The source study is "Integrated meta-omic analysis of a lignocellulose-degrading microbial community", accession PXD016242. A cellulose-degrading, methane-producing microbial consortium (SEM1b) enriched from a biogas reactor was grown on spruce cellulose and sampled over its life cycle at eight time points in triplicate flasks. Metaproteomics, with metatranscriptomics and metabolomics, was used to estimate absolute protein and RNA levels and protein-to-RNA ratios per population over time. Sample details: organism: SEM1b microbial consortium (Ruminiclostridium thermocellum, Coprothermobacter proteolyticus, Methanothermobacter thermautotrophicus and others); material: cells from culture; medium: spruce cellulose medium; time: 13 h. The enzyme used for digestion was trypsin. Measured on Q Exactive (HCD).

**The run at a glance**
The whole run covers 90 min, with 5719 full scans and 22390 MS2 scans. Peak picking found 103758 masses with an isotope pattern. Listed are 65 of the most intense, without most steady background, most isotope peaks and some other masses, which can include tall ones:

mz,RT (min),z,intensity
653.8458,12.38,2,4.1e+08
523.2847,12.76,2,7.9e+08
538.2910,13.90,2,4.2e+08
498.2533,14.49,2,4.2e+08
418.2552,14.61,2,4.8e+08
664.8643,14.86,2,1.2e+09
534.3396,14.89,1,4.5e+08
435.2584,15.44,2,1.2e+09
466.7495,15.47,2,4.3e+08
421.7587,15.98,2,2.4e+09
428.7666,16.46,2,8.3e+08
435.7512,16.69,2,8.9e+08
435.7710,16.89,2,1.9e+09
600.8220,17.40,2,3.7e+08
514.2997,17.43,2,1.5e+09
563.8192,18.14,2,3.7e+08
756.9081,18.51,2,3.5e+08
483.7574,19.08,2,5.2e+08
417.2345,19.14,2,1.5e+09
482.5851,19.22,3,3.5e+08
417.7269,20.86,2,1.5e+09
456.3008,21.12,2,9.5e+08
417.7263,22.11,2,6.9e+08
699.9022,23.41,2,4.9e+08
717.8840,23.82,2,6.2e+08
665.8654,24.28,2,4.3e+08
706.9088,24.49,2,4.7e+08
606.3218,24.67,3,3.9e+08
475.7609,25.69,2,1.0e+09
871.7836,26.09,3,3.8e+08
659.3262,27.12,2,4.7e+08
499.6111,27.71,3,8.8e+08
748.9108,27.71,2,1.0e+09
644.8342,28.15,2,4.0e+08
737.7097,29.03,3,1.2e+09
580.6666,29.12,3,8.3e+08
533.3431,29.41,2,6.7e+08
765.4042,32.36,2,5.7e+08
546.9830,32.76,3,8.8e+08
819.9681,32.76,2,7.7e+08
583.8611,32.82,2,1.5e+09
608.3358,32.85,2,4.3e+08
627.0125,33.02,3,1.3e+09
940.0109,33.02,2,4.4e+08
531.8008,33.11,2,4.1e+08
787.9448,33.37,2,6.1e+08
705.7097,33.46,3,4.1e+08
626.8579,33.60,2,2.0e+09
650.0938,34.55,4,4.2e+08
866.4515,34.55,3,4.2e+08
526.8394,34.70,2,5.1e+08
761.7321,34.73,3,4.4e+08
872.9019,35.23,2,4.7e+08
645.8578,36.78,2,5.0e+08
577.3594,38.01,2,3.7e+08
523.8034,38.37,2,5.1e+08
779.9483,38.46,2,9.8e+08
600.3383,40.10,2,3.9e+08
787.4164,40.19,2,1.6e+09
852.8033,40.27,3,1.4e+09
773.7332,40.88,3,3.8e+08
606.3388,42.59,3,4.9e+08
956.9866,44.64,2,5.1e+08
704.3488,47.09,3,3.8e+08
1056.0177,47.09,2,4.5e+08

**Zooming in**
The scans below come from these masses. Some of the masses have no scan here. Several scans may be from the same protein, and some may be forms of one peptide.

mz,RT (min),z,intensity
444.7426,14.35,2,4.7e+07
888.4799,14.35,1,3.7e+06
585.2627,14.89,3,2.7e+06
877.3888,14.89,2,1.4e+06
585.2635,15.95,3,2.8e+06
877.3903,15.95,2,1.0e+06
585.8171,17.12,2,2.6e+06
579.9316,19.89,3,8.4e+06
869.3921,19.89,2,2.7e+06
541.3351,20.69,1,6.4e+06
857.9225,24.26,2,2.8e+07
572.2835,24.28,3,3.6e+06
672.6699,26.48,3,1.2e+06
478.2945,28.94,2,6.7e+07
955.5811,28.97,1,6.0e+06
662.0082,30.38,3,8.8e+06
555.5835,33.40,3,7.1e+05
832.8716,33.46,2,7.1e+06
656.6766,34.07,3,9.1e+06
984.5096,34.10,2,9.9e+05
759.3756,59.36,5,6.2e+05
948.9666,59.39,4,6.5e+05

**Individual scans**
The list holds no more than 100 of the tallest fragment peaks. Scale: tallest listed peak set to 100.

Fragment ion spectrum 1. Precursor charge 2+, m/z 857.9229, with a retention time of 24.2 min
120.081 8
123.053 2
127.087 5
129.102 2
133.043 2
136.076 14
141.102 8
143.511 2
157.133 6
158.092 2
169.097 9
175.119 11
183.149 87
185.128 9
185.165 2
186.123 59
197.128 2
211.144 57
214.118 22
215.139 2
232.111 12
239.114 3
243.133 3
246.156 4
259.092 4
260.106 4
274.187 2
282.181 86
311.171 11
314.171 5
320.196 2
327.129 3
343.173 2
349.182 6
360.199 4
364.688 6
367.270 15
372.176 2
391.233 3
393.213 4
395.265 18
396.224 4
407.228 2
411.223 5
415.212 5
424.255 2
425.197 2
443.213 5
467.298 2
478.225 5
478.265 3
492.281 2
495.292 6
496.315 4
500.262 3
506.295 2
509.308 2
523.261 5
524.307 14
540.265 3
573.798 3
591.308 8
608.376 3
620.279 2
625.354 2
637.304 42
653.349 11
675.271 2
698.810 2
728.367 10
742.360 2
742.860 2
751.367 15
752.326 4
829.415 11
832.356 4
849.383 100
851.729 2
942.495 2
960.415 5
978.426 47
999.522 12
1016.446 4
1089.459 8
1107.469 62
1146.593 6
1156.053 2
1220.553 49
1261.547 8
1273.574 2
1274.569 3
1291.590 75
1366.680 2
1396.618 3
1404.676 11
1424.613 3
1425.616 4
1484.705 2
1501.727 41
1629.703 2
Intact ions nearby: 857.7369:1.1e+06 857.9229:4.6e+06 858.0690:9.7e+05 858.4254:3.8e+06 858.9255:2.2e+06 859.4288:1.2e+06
Marked peaks:
175.119  y1 +R
246.156  y2 +A
360.199  y3 +N
523.261  y4 +Y
637.304  y5 +N
752.326  y6 +D
849.383  y7 +P
425.197  y7²⁺
978.426  y8 +E
1107.469  y9 +E
1220.553  y10 +L
1291.590  y11 +A
1404.676  y12 +I
1501.727  y13 +P
751.367  y13²⁺
214.118  b2 +NV
311.171  b3 +P
424.255  b4 +I
495.292  b5 +A
608.376  b6 +L
158.092  y1-NH3
343.173  y3-NH3
620.279  y5-NH3
832.356  y7-NH3
960.415  y8-H2O
1089.459  y9-H2O
1273.574  y11-H2O
1274.569  y11-NH3
1484.705  y13-NH3
742.360  y13-H2O²⁺
742.860  y13-NH3²⁺
407.228  b4-NH3
478.265  b5-NH3
186.123  a2
467.298  a5
157.133  internal IA-CO
183.149  internal PI-CO
185.128  internal IA
197.128  internal VP
211.144  internal PI
215.139  internal LE-CO
243.133  internal LE
259.092  internal EE
282.181  internal PIA
314.171  internal ALE
327.129  internal PDN
372.176  internal LEE
395.265  internal PIAL
443.213  internal ALEE
524.307  internal PIALE
653.349  internal PIALEE
675.271  internal PDNYNA
136.076  imm Y
Interpretation: NVPIALEEPDNYNAR
Probability correct: 0.99
Protein: Iron-containing alcohol dehydrogenase (Cthe_0101, A3DBL3, Acetivibrio thermocellus)

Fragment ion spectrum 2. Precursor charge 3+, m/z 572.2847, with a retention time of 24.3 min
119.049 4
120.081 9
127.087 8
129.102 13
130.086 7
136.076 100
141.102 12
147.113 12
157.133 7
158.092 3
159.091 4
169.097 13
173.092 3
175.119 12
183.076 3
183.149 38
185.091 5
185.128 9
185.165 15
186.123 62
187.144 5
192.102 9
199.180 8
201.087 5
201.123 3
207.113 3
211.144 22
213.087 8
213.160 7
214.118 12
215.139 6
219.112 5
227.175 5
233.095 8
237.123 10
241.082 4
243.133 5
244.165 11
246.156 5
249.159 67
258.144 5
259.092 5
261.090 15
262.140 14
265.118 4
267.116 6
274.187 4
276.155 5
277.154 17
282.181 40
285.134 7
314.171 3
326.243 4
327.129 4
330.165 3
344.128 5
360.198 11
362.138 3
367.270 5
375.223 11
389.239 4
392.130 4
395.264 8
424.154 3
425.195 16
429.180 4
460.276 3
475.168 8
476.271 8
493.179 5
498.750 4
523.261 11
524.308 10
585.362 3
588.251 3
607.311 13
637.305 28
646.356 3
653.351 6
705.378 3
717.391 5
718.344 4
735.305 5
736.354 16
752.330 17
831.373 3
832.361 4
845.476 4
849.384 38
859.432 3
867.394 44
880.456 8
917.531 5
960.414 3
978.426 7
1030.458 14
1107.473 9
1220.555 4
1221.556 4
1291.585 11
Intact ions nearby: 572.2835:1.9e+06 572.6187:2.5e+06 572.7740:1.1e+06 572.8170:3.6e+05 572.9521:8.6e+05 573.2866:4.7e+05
The same neutral mass as scan 1, in a different charge state and at about the same time. Recurring here: scan 1's y5, y6, y7, y7²⁺, y8, y9, y10 and y11.
Marked peaks:
175.119  y1 +R
246.156  y2 +A
360.198  y3 +N
523.261  y4 +Y
637.305  y5 +N
752.330  y6 +D
849.384  y7 +P
425.195  y7²⁺
978.426  y8 +E
1107.473  y9 +E
1220.555  y10 +L
1291.585  y11 +A
214.118  b2 +NV
158.092  y1-NH3
735.305  y6-NH3
831.373  y7-H2O
832.361  y7-NH3
960.414  y8-H2O
186.123  a2
282.181  internal PIA
314.171  internal ALE
327.129  internal PDN
395.264  internal PIAL
524.308  internal PIALE
653.351  internal PIALEE
136.076  imm Y
1221.556  y10 M+1
Interpretation: NVPIALEEPDNYNAR
Probability correct: 0.99
Protein: Iron-containing alcohol dehydrogenase (Cthe_0101, A3DBL3, Acetivibrio thermocellus)
Apparently also in the isolation window: LYMEMTIDK/2 at m/z 572.28, with y1 147.113, y2 262.140, b2 277.154, y3 375.223, y4 476.271, y5 607.311, y6 736.354, y7 867.394, y8 1030.458

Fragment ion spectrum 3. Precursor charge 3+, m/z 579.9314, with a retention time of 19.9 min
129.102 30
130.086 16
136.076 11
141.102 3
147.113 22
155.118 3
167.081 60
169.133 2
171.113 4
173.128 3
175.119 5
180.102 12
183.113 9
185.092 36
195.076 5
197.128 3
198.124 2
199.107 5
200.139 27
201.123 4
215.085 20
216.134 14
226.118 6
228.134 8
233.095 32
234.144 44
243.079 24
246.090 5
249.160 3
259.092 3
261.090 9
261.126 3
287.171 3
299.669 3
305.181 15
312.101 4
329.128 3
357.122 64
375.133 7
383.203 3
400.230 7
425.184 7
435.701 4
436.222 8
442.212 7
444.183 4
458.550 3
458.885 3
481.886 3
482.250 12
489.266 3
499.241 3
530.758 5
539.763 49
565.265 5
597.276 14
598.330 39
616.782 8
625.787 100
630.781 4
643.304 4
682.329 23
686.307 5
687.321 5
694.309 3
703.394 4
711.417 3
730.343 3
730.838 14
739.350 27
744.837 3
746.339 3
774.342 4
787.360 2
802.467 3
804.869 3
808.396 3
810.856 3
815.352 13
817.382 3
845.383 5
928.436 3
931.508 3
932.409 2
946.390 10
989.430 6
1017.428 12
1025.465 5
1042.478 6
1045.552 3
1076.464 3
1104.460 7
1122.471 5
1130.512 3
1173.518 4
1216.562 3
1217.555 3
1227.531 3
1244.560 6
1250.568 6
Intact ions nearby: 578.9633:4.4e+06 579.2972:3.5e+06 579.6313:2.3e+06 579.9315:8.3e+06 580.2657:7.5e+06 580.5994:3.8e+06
Marked peaks:
147.113  y1 +K
234.144  y2 +S
305.181  y3 +A
436.222  y4 +M
565.265  y5 +E
694.309  y6 +E
482.250  y8²⁺ +RL
539.763  y9²⁺ +D
597.276  y10²⁺ +D
1250.568  y11 +G
625.787  y11²⁺
682.329  y12²⁺ +I
739.350  y13²⁺ +N
804.869  y14²⁺ +M
261.090  b2 +EM
375.133  b3 +N
1173.518  b10
129.102  y1-H2O
130.086  y1-NH3
216.134  y2-H2O
287.171  y3-H2O
530.758  y9-H2O²⁺
616.782  y11-H2O²⁺
730.343  y13-H2O²⁺
730.838  y13-NH3²⁺
243.079  b2-H2O
357.122  b3-H2O
233.095  a2
171.113  internal IG
200.139  internal NI-CO
228.134  internal NI
246.090  internal MN
259.092  internal EE
444.183  internal GDDR
Interpretation: EMNIGDDRLEEMASK
Probability correct: 0.99
Protein: Iron-containing alcohol dehydrogenase (Cthe_0101, A3DBL3, Acetivibrio thermocellus)

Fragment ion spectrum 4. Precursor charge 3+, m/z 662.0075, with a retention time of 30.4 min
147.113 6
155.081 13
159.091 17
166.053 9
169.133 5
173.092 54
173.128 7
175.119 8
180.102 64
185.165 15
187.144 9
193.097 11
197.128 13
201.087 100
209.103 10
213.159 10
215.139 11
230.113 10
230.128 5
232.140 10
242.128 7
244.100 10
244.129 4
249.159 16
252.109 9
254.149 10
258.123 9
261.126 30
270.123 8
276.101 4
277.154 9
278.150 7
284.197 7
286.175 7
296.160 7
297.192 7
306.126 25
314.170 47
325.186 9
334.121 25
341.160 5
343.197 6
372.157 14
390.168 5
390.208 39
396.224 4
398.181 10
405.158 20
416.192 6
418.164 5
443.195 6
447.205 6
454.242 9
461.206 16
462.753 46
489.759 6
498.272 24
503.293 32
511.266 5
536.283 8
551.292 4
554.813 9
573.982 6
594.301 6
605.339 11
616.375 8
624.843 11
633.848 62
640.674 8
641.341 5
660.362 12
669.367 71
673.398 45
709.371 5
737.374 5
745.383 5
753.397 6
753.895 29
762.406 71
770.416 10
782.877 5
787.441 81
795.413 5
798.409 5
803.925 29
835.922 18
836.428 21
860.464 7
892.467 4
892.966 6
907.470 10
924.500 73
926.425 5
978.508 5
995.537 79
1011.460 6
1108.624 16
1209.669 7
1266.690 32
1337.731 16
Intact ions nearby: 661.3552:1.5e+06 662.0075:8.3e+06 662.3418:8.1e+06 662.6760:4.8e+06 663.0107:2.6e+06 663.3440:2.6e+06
Marked peaks:
175.119  y1 +R
232.140  y2 +G
390.208  y4 +GT
503.293  y5 +L
616.375  y6 +L
673.398  y7 +G
787.441  y8 +N
924.500  y9 +H
462.753  y9²⁺
995.537  y10 +A
498.272  y10²⁺
1108.624  y11 +I
554.813  y11²⁺
1209.669  y12 +T
605.339  y12²⁺
1266.690  y13 +G
633.848  y13²⁺
1337.731  y14 +A
669.367  y14²⁺
762.406  y15²⁺ +W
835.922  y16²⁺ +M(ox)
892.467  y17²⁺ +I
201.087  b2 +AE
314.170  b3 +I
461.206  b4 +M(ox)
770.416  y8-NH3
907.470  y9-NH3
454.242  y9-NH3²⁺
978.508  y10-NH3
489.759  y10-NH3²⁺
624.843  y13-H2O²⁺
660.362  y14-H2O²⁺
753.397  y15-H2O²⁺
753.895  y15-NH3²⁺
803.925  y16-CH4SO²⁺
860.464  y17-CH4SO²⁺
296.160  b3-H2O
443.195  b4-H2O
173.092  a2
286.175  a3
640.674  parent-CH4SO³⁺
187.144  internal TI-CO
197.128  internal TI-H2O
209.103  internal AH
215.139  internal TI
230.113  internal AGT
230.128  internal WA-CO
252.109  internal HN
258.123  internal WA
261.126  internal IM(ox)
284.197  internal GLL
306.126  internal M(ox)W-CO
334.121  internal M(ox)W
343.197  internal AGTI
372.157  internal EIM(ox)-H2O
390.168  internal EIM(ox)
405.158  internal M(ox)WA
416.192  internal WAGT
447.205  internal IM(ox)W
159.091  imm W
836.428  y16²⁺ M+1
892.966  y17²⁺ M+1
Interpretation: AEIM(ox)WAGTIAHNGLLGTGR
Probability correct: 0.99
Protein: Iron-containing alcohol dehydrogenase (Cthe_0101, A3DBL3, Acetivibrio thermocellus)

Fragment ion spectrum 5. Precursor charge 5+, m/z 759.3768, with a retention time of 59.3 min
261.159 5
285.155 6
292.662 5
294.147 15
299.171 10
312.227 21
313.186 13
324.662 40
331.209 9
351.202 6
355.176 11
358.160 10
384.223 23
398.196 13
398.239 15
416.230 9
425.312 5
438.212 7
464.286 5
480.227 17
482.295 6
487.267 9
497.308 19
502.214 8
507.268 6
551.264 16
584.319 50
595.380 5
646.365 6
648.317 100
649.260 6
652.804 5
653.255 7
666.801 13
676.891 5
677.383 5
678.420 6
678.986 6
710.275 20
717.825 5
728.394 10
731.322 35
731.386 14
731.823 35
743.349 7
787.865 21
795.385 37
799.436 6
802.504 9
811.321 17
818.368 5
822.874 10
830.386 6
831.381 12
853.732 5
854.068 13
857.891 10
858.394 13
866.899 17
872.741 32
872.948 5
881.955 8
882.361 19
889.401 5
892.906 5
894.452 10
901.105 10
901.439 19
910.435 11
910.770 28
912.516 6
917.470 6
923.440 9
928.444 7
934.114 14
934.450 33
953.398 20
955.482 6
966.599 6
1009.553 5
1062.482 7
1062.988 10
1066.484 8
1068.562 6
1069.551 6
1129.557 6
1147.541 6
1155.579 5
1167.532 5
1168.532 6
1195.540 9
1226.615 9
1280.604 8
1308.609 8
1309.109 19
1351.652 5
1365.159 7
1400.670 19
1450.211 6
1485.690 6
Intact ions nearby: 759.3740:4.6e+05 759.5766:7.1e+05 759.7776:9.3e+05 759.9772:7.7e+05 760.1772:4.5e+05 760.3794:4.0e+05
Marked peaks:
294.147  y2 +M(ox)K
480.227  y3 +W
551.264  y4 +A
648.317  y5 +P
324.662  y5²⁺
795.385  y6 +F
398.196  y6²⁺
894.452  y7 +V
358.160  b3 +IED
1195.540  b10
666.801  b11²⁺ +H
731.322  b12²⁺ +E
787.865  b13²⁺ +I
831.381  b14²⁺ +S
866.899  b15²⁺ +A
923.440  b16²⁺ +I
1062.482  b18²⁺ +YD
1147.541  b20²⁺ +VA
853.732  b23³⁺ +HGA
1308.609  b24²⁺ +G
872.741  b24³⁺
1365.159  b25²⁺ +L
910.435  b25³⁺
1400.670  b26²⁺ +A
934.114  b26³⁺
1450.211  b27²⁺ +V
416.230  y3-CH4SO
487.267  y4-CH4SO
584.319  y5-CH4SO
292.662  y5-CH4SO²⁺
731.386  y6-CH4SO
822.874  b14-NH3²⁺
857.891  b15-H2O²⁺
299.171  internal GAGL
313.186  internal AGLA
355.176  internal PAW
502.214  internal PAWM(ox)
731.823  b12²⁺ M+1
854.068  b23³⁺ M+1
858.394  b15-H2O²⁺ M+1
910.770  b25³⁺ M+1
934.450  b26³⁺ M+1
1062.988  b18²⁺ M+1
1309.109  b24²⁺ M+1
Interpretation: IEDWASHNIEHEISAIYDVAHGAGLAVVFPAWM(ox)K
Probability correct: 0.99
Protein: Iron-containing alcohol dehydrogenase (Cthe_0101, A3DBL3, Acetivibrio thermocellus)

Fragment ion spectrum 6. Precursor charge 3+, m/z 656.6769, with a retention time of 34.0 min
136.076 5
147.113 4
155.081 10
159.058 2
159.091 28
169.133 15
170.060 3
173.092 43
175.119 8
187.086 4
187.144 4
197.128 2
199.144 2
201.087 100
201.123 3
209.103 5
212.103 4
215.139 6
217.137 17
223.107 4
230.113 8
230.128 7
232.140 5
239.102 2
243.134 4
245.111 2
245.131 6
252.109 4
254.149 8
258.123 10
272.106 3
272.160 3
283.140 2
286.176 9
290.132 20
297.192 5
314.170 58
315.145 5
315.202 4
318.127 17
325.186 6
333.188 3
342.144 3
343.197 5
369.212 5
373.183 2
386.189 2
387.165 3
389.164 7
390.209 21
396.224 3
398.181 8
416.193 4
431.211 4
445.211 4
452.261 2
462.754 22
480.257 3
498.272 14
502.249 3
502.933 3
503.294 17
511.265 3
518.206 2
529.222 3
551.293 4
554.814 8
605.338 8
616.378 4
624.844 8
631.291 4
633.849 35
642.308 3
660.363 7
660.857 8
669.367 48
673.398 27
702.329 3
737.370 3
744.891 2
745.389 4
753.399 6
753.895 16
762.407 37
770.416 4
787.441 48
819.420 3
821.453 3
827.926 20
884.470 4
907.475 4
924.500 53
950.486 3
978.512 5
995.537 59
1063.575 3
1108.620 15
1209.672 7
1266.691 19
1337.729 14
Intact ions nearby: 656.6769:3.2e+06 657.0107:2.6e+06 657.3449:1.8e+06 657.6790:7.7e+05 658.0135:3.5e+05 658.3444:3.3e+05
Against scan 4, the neutral mass is about 15.99 Da lighter. The peaks in common include that scan's y11²⁺, y12, y12²⁺, y13, y13²⁺, y14, y14²⁺ and y15²⁺. Shifted by that mass, divided by the ion's charge: that scan's b4 to 445.211, y16²⁺ to 827.926, y17²⁺ to 884.470.
Marked peaks:
175.119  y1 +R
232.140  y2 +G
333.188  y3 +T
390.209  y4 +G
503.294  y5 +L
616.378  y6 +L
673.398  y7 +G
787.441  y8 +N
924.500  y9 +H
462.754  y9²⁺
995.537  y10 +A
498.272  y10²⁺
1108.620  y11 +I
554.814  y11²⁺
1209.672  y12 +T
605.338  y12²⁺
1266.691  y13 +G
633.849  y13²⁺
1337.729  y14 +A
669.367  y14²⁺
762.407  y15²⁺ +W
827.926  y16²⁺ +M
884.470  y17²⁺ +I
201.087  b2 +AE
314.170  b3 +I
445.211  b4 +M
631.291  b5 +W
702.329  b6 +A
373.183  y4-NH3
770.416  y8-NH3
907.475  y9-NH3
978.512  y10-NH3
624.844  y13-H2O²⁺
660.363  y14-H2O²⁺
660.857  y14-NH3²⁺
753.399  y15-H2O²⁺
753.895  y15-NH3²⁺
819.420  y16-NH3²⁺
173.092  a2
286.176  a3
187.144  internal TI-CO
197.128  internal TI-H2O
209.103  internal AH
212.103  internal AGT-H2O
215.139  internal TI
217.137  internal IM-CO
230.113  internal AGT
230.128  internal WA-CO
243.134  internal EI
245.131  internal IM
252.109  internal HN
254.149  internal GTI-H2O
258.123  internal WA
272.160  internal GTI
290.132  internal MW-CO
315.145  internal WAG
318.127  internal MW
343.197  internal AGTI
389.164  internal MWA
416.193  internal WAGT
431.211  internal IMW
502.249  internal IMWA
159.091  imm W
Interpretation: AEIMWAGTIAHNGLLGTGR
Probability correct: 0.99
Protein: Iron-containing alcohol dehydrogenase (Cthe_0101, A3DBL3, Acetivibrio thermocellus)

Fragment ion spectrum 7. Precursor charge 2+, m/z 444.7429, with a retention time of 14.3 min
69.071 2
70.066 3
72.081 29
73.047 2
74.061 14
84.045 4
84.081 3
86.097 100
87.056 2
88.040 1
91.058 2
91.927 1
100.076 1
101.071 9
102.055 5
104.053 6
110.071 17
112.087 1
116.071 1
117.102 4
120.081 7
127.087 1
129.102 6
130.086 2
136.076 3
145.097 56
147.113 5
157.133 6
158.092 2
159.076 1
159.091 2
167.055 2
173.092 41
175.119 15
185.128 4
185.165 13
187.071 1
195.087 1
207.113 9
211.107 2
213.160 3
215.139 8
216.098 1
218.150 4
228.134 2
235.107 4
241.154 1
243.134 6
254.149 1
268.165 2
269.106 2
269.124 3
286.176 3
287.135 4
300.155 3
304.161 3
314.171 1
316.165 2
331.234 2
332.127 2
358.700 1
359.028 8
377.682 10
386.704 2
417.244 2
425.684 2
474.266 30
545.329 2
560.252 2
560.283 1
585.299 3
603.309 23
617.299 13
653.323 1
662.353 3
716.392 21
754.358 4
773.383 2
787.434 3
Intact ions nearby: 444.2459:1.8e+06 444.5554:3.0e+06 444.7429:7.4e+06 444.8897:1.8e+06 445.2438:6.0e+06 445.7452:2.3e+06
Marked peaks:
175.119  y1 +R
304.161  y2 +E
417.244  y3 +I
474.266  y4 +G
603.309  y5 +E
716.392  y6 +L
358.700  y6²⁺
787.434  y7 +A
173.092  b2 +TA
286.176  b3 +L
158.092  y1-NH3
287.135  y2-NH3
585.299  y5-H2O
268.165  b3-H2O
74.061  a1
145.097  a2
157.133  internal AL-CO
159.076  internal EG-CO
185.128  internal AL
187.071  internal EG
215.139  internal LE-CO
243.134  internal LE
300.155  internal LEG
314.171  internal ALE
84.045  imm E-H2O
86.097  imm L/I
102.055  imm E
112.087  imm R-NH3
Interpretation: TALEGIER
Probability correct: 0.99
Protein: Iron-containing alcohol dehydrogenase (Cthe_0101, A3DBL3, Acetivibrio thermocellus)

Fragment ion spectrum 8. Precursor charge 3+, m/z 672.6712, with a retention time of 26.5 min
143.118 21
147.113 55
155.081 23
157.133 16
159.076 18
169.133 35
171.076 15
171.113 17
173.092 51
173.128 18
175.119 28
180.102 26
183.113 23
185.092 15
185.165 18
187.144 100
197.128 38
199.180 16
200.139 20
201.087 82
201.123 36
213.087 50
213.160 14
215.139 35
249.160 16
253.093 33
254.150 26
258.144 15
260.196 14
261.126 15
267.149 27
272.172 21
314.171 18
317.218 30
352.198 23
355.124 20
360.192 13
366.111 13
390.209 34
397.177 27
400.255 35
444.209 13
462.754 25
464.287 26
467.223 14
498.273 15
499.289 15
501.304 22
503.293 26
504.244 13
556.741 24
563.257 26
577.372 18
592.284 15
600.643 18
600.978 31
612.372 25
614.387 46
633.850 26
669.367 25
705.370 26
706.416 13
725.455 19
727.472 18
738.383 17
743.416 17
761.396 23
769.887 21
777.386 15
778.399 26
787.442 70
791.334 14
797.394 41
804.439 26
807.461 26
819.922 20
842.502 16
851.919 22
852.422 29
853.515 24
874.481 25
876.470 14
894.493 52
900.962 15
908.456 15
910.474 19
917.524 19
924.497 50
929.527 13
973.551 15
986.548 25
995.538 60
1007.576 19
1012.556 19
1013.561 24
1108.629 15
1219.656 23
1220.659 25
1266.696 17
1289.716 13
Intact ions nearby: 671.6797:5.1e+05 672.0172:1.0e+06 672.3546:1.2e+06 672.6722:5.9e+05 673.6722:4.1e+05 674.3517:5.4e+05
Relative to scan 4, the neutral mass is about 31.99 Da heavier. Shared peaks include that scan's y9, y9²⁺, y10, y10²⁺, y11, y13, y13²⁺ and y14²⁺. Shifted by that mass, divided by the ion's charge: that scan's y15²⁺ to 778.399, y16²⁺ to 851.919, y17²⁺ to 908.456.
Marked peaks:
175.119  y1 +R
390.209  y4 +GTG
503.293  y5 +L
787.442  y8 +NGL
924.497  y9 +H
462.754  y9²⁺
995.538  y10 +A
498.273  y10²⁺
1108.629  y11 +I
1266.696  y13 +GT
633.850  y13²⁺
669.367  y14²⁺ +A
778.399  y15²⁺ +W(diox)
851.919  y16²⁺ +M(ox)
908.456  y17²⁺ +I
201.087  b2 +AE
314.171  b3 +I
769.887  y15-NH3²⁺
819.922  y16-CH4SO²⁺
173.092  a2
852.422  y16²⁺ M+1
Interpretation: AEIM(ox)W(diox)AGTIAHNGLLGTGR
Probability correct: 0.90
Protein: Iron-containing alcohol dehydrogenase (Cthe_0101, A3DBL3, Acetivibrio thermocellus)

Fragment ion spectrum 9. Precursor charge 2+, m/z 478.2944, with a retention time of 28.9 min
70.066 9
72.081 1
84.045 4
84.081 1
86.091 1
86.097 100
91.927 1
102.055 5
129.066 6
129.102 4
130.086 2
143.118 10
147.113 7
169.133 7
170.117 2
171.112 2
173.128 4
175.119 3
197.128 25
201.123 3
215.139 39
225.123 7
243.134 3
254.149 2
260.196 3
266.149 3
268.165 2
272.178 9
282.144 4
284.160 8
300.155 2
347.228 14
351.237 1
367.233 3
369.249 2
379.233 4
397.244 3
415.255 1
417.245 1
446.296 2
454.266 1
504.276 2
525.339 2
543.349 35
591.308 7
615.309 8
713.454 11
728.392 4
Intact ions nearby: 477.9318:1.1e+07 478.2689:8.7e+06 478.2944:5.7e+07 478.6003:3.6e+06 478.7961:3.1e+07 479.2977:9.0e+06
Marked peaks:
147.113  y1 +K
260.196  y2 +L
347.228  y3 +S
446.296  y4 +V
543.349  y5 +P
272.178  y5²⁺
713.454  y7 +GL
243.134  b2 +EI
300.155  b3 +G
129.102  y1-H2O
130.086  y1-NH3
525.339  y5-H2O
225.123  b2-H2O
282.144  b3-H2O
102.055  a1
215.139  a2
143.118  internal IG-CO
169.133  internal PV-CO
171.112  internal IG
173.128  internal SL-CO
197.128  internal PV
201.123  internal SL
266.149  internal PVS-H2O
268.165  internal GLP
284.160  internal PVS
367.233  internal GLPV
397.244  internal LPVS
70.066  imm P
72.081  imm V
84.045  imm E-H2O
84.081  imm K-NH3
86.097  imm L/I
Interpretation: EIGLPVSLK
Probability correct: 0.99
Protein: Iron-containing alcohol dehydrogenase (Cthe_0101, A3DBL3, Acetivibrio thermocellus)
Apparently also in the isolation window: LRTEDLLSSLER/3 at m/z 477.93, with y1 175.119, y3 417.245, y4 504.276, y5 591.308, b5 615.309, b6 728.392

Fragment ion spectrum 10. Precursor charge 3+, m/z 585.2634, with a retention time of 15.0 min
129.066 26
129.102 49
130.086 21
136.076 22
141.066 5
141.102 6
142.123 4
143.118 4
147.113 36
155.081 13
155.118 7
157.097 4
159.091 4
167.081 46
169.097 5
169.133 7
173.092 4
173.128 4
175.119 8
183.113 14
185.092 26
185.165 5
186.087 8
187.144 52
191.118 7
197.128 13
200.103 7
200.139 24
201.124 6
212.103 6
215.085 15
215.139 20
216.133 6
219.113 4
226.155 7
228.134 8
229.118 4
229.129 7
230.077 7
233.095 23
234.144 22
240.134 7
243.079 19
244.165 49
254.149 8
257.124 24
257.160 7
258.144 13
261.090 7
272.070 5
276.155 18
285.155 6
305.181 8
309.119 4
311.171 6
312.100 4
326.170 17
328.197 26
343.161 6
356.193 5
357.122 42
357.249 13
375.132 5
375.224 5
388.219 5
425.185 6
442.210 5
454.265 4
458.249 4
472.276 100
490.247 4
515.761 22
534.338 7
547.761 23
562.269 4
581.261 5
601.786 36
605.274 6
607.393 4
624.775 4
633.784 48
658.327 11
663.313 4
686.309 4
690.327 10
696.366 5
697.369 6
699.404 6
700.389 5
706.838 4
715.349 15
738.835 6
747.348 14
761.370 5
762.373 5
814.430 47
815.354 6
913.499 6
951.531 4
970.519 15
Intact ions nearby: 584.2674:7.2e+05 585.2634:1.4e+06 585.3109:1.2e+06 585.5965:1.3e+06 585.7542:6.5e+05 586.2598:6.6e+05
Against scan 3, the neutral mass is about 16.00 Da heavier. Recurring here: scan 3's b2, b3, y1, y2 and y3. Moved by the same mass, divided by the ion's charge: scan 3's y5 to 581.261, y8²⁺ to 490.247, y9²⁺ to 547.761, y10²⁺ to 605.274, y11²⁺ to 633.784.
Marked peaks:
147.113  y1 +K
234.144  y2 +S
305.181  y3 +A
581.261  y5 +EM(ox)
490.247  y8²⁺ +RLE
547.761  y9²⁺ +D
605.274  y10²⁺ +D
633.784  y11²⁺ +G
690.327  y12²⁺ +I
747.348  y13²⁺ +N
261.090  b2 +EM
375.132  b3 +N
129.102  y1-H2O
130.086  y1-NH3
216.133  y2-H2O
388.219  y4-CH4SO
458.249  y8-CH4SO²⁺
515.761  y9-CH4SO²⁺
601.786  y11-CH4SO²⁺
624.775  y11-H2O²⁺
658.327  y12-CH4SO²⁺
715.349  y13-CH4SO²⁺
738.835  y13-NH3²⁺
243.079  b2-H2O
357.122  b3-H2O
233.095  a2
285.155  internal NIG
Interpretation: EMNIGDDRLEEM(ox)ASK
Probability correct: 0.99
Protein: Iron-containing alcohol dehydrogenase (Cthe_0101, A3DBL3, Acetivibrio thermocellus)

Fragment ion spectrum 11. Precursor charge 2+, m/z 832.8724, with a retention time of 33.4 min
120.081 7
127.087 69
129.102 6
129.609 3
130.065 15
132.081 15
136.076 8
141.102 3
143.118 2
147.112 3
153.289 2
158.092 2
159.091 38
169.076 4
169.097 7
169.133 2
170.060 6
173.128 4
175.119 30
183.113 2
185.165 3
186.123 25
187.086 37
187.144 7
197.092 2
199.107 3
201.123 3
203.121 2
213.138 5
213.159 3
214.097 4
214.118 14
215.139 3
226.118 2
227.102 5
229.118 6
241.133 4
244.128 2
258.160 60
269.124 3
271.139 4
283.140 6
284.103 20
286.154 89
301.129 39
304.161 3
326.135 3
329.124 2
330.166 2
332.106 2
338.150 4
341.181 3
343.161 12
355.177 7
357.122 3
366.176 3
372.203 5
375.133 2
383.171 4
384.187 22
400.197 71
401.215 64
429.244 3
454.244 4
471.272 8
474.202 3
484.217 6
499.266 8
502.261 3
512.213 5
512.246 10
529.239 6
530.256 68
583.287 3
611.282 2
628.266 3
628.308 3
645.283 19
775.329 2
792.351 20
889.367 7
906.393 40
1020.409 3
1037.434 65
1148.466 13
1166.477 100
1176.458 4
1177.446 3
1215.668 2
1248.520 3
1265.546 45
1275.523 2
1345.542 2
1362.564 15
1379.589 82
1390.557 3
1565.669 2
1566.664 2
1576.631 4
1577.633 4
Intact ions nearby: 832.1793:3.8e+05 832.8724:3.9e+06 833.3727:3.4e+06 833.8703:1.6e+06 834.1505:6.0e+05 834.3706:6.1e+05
Marked peaks:
175.119  y1 +R
304.161  y2 +E
401.215  y3 +P
530.256  y4 +E
645.283  y5 +D
792.351  y6 +F
906.393  y7 +N
1037.434  y8 +M
1166.477  y9 +E
1265.546  y10 +V
1379.589  y11 +N
1565.669  y12 +W
286.154  b2 +VW
400.197  b3 +N
499.266  b4 +V
628.308  b5 +E
158.092  y1-NH3
384.187  y3-NH3
512.246  y4-H2O
775.329  y6-NH3
889.367  y7-NH3
1020.409  y8-NH3
1148.466  y9-H2O
1248.520  y10-NH3
1362.564  y11-NH3
383.171  b3-NH3
611.282  b5-NH3
258.160  a2
372.203  a3
471.272  a4
186.123  internal NV-CO
199.107  internal EP-CO
201.123  internal VE-CO
214.118  internal NV
227.102  internal EP
229.118  internal VE
301.129  internal WN
343.161  internal NVE
357.122  internal EMN-H2O
375.133  internal EMN
474.202  internal NVEM
529.239  internal WNVE
120.081  imm F
159.091  imm W
1566.664  y12 M+1
Interpretation: VWNVEMNFDEPER
Probability correct: 0.99
Protein: Iron-containing alcohol dehydrogenase (Cthe_0101, A3DBL3, Acetivibrio thermocellus)

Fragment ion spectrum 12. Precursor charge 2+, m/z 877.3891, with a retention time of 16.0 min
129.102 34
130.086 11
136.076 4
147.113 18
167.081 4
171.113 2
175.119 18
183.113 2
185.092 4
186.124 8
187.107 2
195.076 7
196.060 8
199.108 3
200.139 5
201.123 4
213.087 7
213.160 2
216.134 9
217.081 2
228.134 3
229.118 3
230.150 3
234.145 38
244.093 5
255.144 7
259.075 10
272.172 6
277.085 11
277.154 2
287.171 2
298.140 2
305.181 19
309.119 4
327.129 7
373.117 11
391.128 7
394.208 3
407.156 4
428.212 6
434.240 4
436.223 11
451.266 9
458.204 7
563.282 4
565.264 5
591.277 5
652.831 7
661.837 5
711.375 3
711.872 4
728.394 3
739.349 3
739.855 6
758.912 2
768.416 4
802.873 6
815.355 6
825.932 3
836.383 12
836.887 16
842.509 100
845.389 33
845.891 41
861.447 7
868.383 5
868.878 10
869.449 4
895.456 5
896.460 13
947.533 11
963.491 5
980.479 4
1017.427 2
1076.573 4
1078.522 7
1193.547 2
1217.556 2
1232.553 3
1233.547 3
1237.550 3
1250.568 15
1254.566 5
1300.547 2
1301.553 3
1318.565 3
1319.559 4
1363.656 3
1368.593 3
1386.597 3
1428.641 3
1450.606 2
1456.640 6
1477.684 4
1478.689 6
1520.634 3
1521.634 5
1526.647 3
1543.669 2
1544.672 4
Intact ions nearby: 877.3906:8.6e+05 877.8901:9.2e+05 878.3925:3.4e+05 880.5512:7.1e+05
The same neutral mass as scan 10, at another charge. A modification may sit on another residue here, which would move the fragments between the two sites. The peaks in common include scan 10's y1, y2 and y3.
Marked peaks:
147.113  y1 +K
234.145  y2 +S
305.181  y3 +A
436.223  y4 +M
565.264  y5 +E
963.491  y8 +RLE
1078.522  y9 +D
1193.547  y10 +D
1250.568  y11 +G
1363.656  y12 +I
1477.684  y13 +N
739.349  y13²⁺
277.085  b2 +EM(ox)
391.128  b3 +N
1318.565  b11
1520.634  b13 +MA
129.102  y1-H2O
130.086  y1-NH3
216.134  y2-H2O
287.171  y3-H2O
1232.553  y11-H2O
1233.547  y11-NH3
213.087  b2-CH4SO
259.075  b2-H2O
327.129  b3-CH4SO
373.117  b3-H2O
1254.566  b11-CH4SO
1300.547  b11-H2O
1456.640  b13-CH4SO
1543.669  b14-CH4SO
845.389  parent-CH4SO²⁺
868.383  parent-H2O²⁺
868.878  parent-NH3²⁺
845.891  parent-CH4SO²⁺ M+1
1319.559  b11 M+1
1478.689  y13 M+1
1521.634  b13 M+1
Interpretation: EM(ox)NIGDDRLEEMASK
Probability correct: 0.99
Protein: Iron-containing alcohol dehydrogenase (Cthe_0101, A3DBL3, Acetivibrio thermocellus)

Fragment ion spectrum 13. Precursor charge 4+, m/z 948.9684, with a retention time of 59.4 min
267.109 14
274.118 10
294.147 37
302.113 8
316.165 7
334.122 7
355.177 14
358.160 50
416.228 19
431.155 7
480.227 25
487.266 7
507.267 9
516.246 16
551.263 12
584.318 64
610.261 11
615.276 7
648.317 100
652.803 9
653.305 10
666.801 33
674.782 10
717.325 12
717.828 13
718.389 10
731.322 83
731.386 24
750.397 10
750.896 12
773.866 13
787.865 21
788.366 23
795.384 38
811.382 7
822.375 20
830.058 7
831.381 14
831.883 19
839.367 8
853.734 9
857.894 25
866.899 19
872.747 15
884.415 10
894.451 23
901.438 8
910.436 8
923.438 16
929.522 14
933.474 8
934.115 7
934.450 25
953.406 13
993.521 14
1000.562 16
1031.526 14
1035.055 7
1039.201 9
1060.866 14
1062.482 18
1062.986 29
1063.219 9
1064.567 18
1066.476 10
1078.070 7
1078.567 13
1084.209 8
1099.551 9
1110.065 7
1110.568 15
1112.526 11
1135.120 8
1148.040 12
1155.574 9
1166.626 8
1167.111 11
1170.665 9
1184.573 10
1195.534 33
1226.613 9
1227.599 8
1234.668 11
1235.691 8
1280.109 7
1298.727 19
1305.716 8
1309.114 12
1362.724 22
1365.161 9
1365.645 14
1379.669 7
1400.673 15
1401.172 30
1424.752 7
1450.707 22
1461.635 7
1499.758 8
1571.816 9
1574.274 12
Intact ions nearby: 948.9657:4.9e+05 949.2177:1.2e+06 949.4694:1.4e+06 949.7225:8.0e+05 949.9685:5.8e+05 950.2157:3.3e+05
Same neutral mass as scan 5, in a different charge state and at about the same time. Shared peaks include scan 5's b26²⁺, b26³⁺, y2, y3, y4, y5, y6 and y7.
Marked peaks:
294.147  y2 +M(ox)K
480.227  y3 +W
551.263  y4 +A
648.317  y5 +P
795.384  y6 +F
894.451  y7 +V
993.521  y8 +V
1064.567  y9 +A
1234.668  y11 +GL
1362.724  y13 +GA
750.397  y14²⁺ +H
1110.065  y21²⁺
358.160  b3 +IED
615.276  b5 +WA
839.367  b7 +SH
953.406  b8 +N
1195.534  b10 +IE
666.801  b11²⁺ +H
1461.635  b12 +E
731.322  b12²⁺
787.865  b13²⁺ +I
831.381  b14²⁺ +S
866.899  b15²⁺ +A
923.438  b16²⁺ +I
1062.482  b18²⁺ +YD
830.058  b22³⁺
1280.109  b23²⁺ +A
853.734  b23³⁺
872.747  b24³⁺ +G
1365.161  b25²⁺ +L
910.436  b25³⁺
1400.673  b26²⁺ +A
934.115  b26³⁺
416.228  y3-CH4SO
487.266  y4-CH4SO
584.318  y5-CH4SO
731.386  y6-CH4SO
929.522  y8-CH4SO
1000.562  y9-CH4SO
1170.665  y11-CH4SO
1298.727  y13-CH4SO
1078.070  y21-CH4SO²⁺
822.375  b14-H2O²⁺
857.894  b15-H2O²⁺
267.109  internal EH
274.118  internal DW-CO
302.113  internal DW
316.165  internal FPA
334.122  internal WM(ox)
355.177  internal PAW
431.155  internal EDW
750.896  y14²⁺ M+1
788.366  b13²⁺ M+1
831.883  b14²⁺ M+1
1062.986  b18²⁺ M+1
1078.567  y21-CH4SO²⁺ M+1
1110.568  y21²⁺ M+1
1401.172  b26²⁺ M+1
Interpretation: IEDWASHNIEHEISAIYDVAHGAGLAVVFPAWM(ox)K
Probability correct: 0.99
Protein: Iron-containing alcohol dehydrogenase (Cthe_0101, A3DBL3, Acetivibrio thermocellus)

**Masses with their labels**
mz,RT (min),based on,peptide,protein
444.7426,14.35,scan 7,TALEGIER,Iron-containing alcohol dehydrogenase (A3DBL3)
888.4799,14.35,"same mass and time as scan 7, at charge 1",TALEGIER,Iron-containing alcohol dehydrogenase (A3DBL3)
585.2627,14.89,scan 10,EMNIGDDRLEEM(ox)ASK,Iron-containing alcohol dehydrogenase (A3DBL3)
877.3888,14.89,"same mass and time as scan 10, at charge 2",EMNIGDDRLEEM(ox)ASK,Iron-containing alcohol dehydrogenase (A3DBL3)
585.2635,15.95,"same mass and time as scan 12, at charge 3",EM(ox)NIGDDRLEEMASK,Iron-containing alcohol dehydrogenase (A3DBL3)
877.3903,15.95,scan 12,EM(ox)NIGDDRLEEMASK,Iron-containing alcohol dehydrogenase (A3DBL3)
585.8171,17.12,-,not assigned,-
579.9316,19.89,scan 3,EMNIGDDRLEEMASK,Iron-containing alcohol dehydrogenase (A3DBL3)
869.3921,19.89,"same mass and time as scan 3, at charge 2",EMNIGDDRLEEMASK,Iron-containing alcohol dehydrogenase (A3DBL3)
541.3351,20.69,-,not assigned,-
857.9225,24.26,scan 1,NVPIALEEPDNYNAR,Iron-containing alcohol dehydrogenase (A3DBL3)
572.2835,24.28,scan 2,NVPIALEEPDNYNAR,Iron-containing alcohol dehydrogenase (A3DBL3)
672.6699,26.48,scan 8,AEIM(ox)W(diox)AGTIAHNGLLGTGR,Iron-containing alcohol dehydrogenase (A3DBL3)
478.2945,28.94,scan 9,EIGLPVSLK,Iron-containing alcohol dehydrogenase (A3DBL3)
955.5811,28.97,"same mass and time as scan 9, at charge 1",EIGLPVSLK,Iron-containing alcohol dehydrogenase (A3DBL3)
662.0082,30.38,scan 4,AEIM(ox)WAGTIAHNGLLGTGR,Iron-containing alcohol dehydrogenase (A3DBL3)
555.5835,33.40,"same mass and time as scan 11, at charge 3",VWNVEMNFDEPER,Iron-containing alcohol dehydrogenase (A3DBL3)
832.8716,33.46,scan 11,VWNVEMNFDEPER,Iron-containing alcohol dehydrogenase (A3DBL3)
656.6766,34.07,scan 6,AEIMWAGTIAHNGLLGTGR,Iron-containing alcohol dehydrogenase (A3DBL3)
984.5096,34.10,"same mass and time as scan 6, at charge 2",AEIMWAGTIAHNGLLGTGR,Iron-containing alcohol dehydrogenase (A3DBL3)
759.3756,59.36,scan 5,IEDWASHNIEHEISAIYDVAHGAGLAVVFPAWM(ox)K,Iron-containing alcohol dehydrogenase (A3DBL3)
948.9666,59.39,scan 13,IEDWASHNIEHEISAIYDVAHGAGLAVVFPAWM(ox)K,Iron-containing alcohol dehydrogenase (A3DBL3)

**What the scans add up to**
- Scans 1, 2, 3, 4, 5, 6, 7, 8, 9, 10, 11, 12 and 13: 7 peptides of Iron-containing alcohol dehydrogenase (Cthe_0101, A3DBL3, Acetivibrio thermocellus). These scans cover residues 227-294, 311-331 and 338-361 of its 389 residues.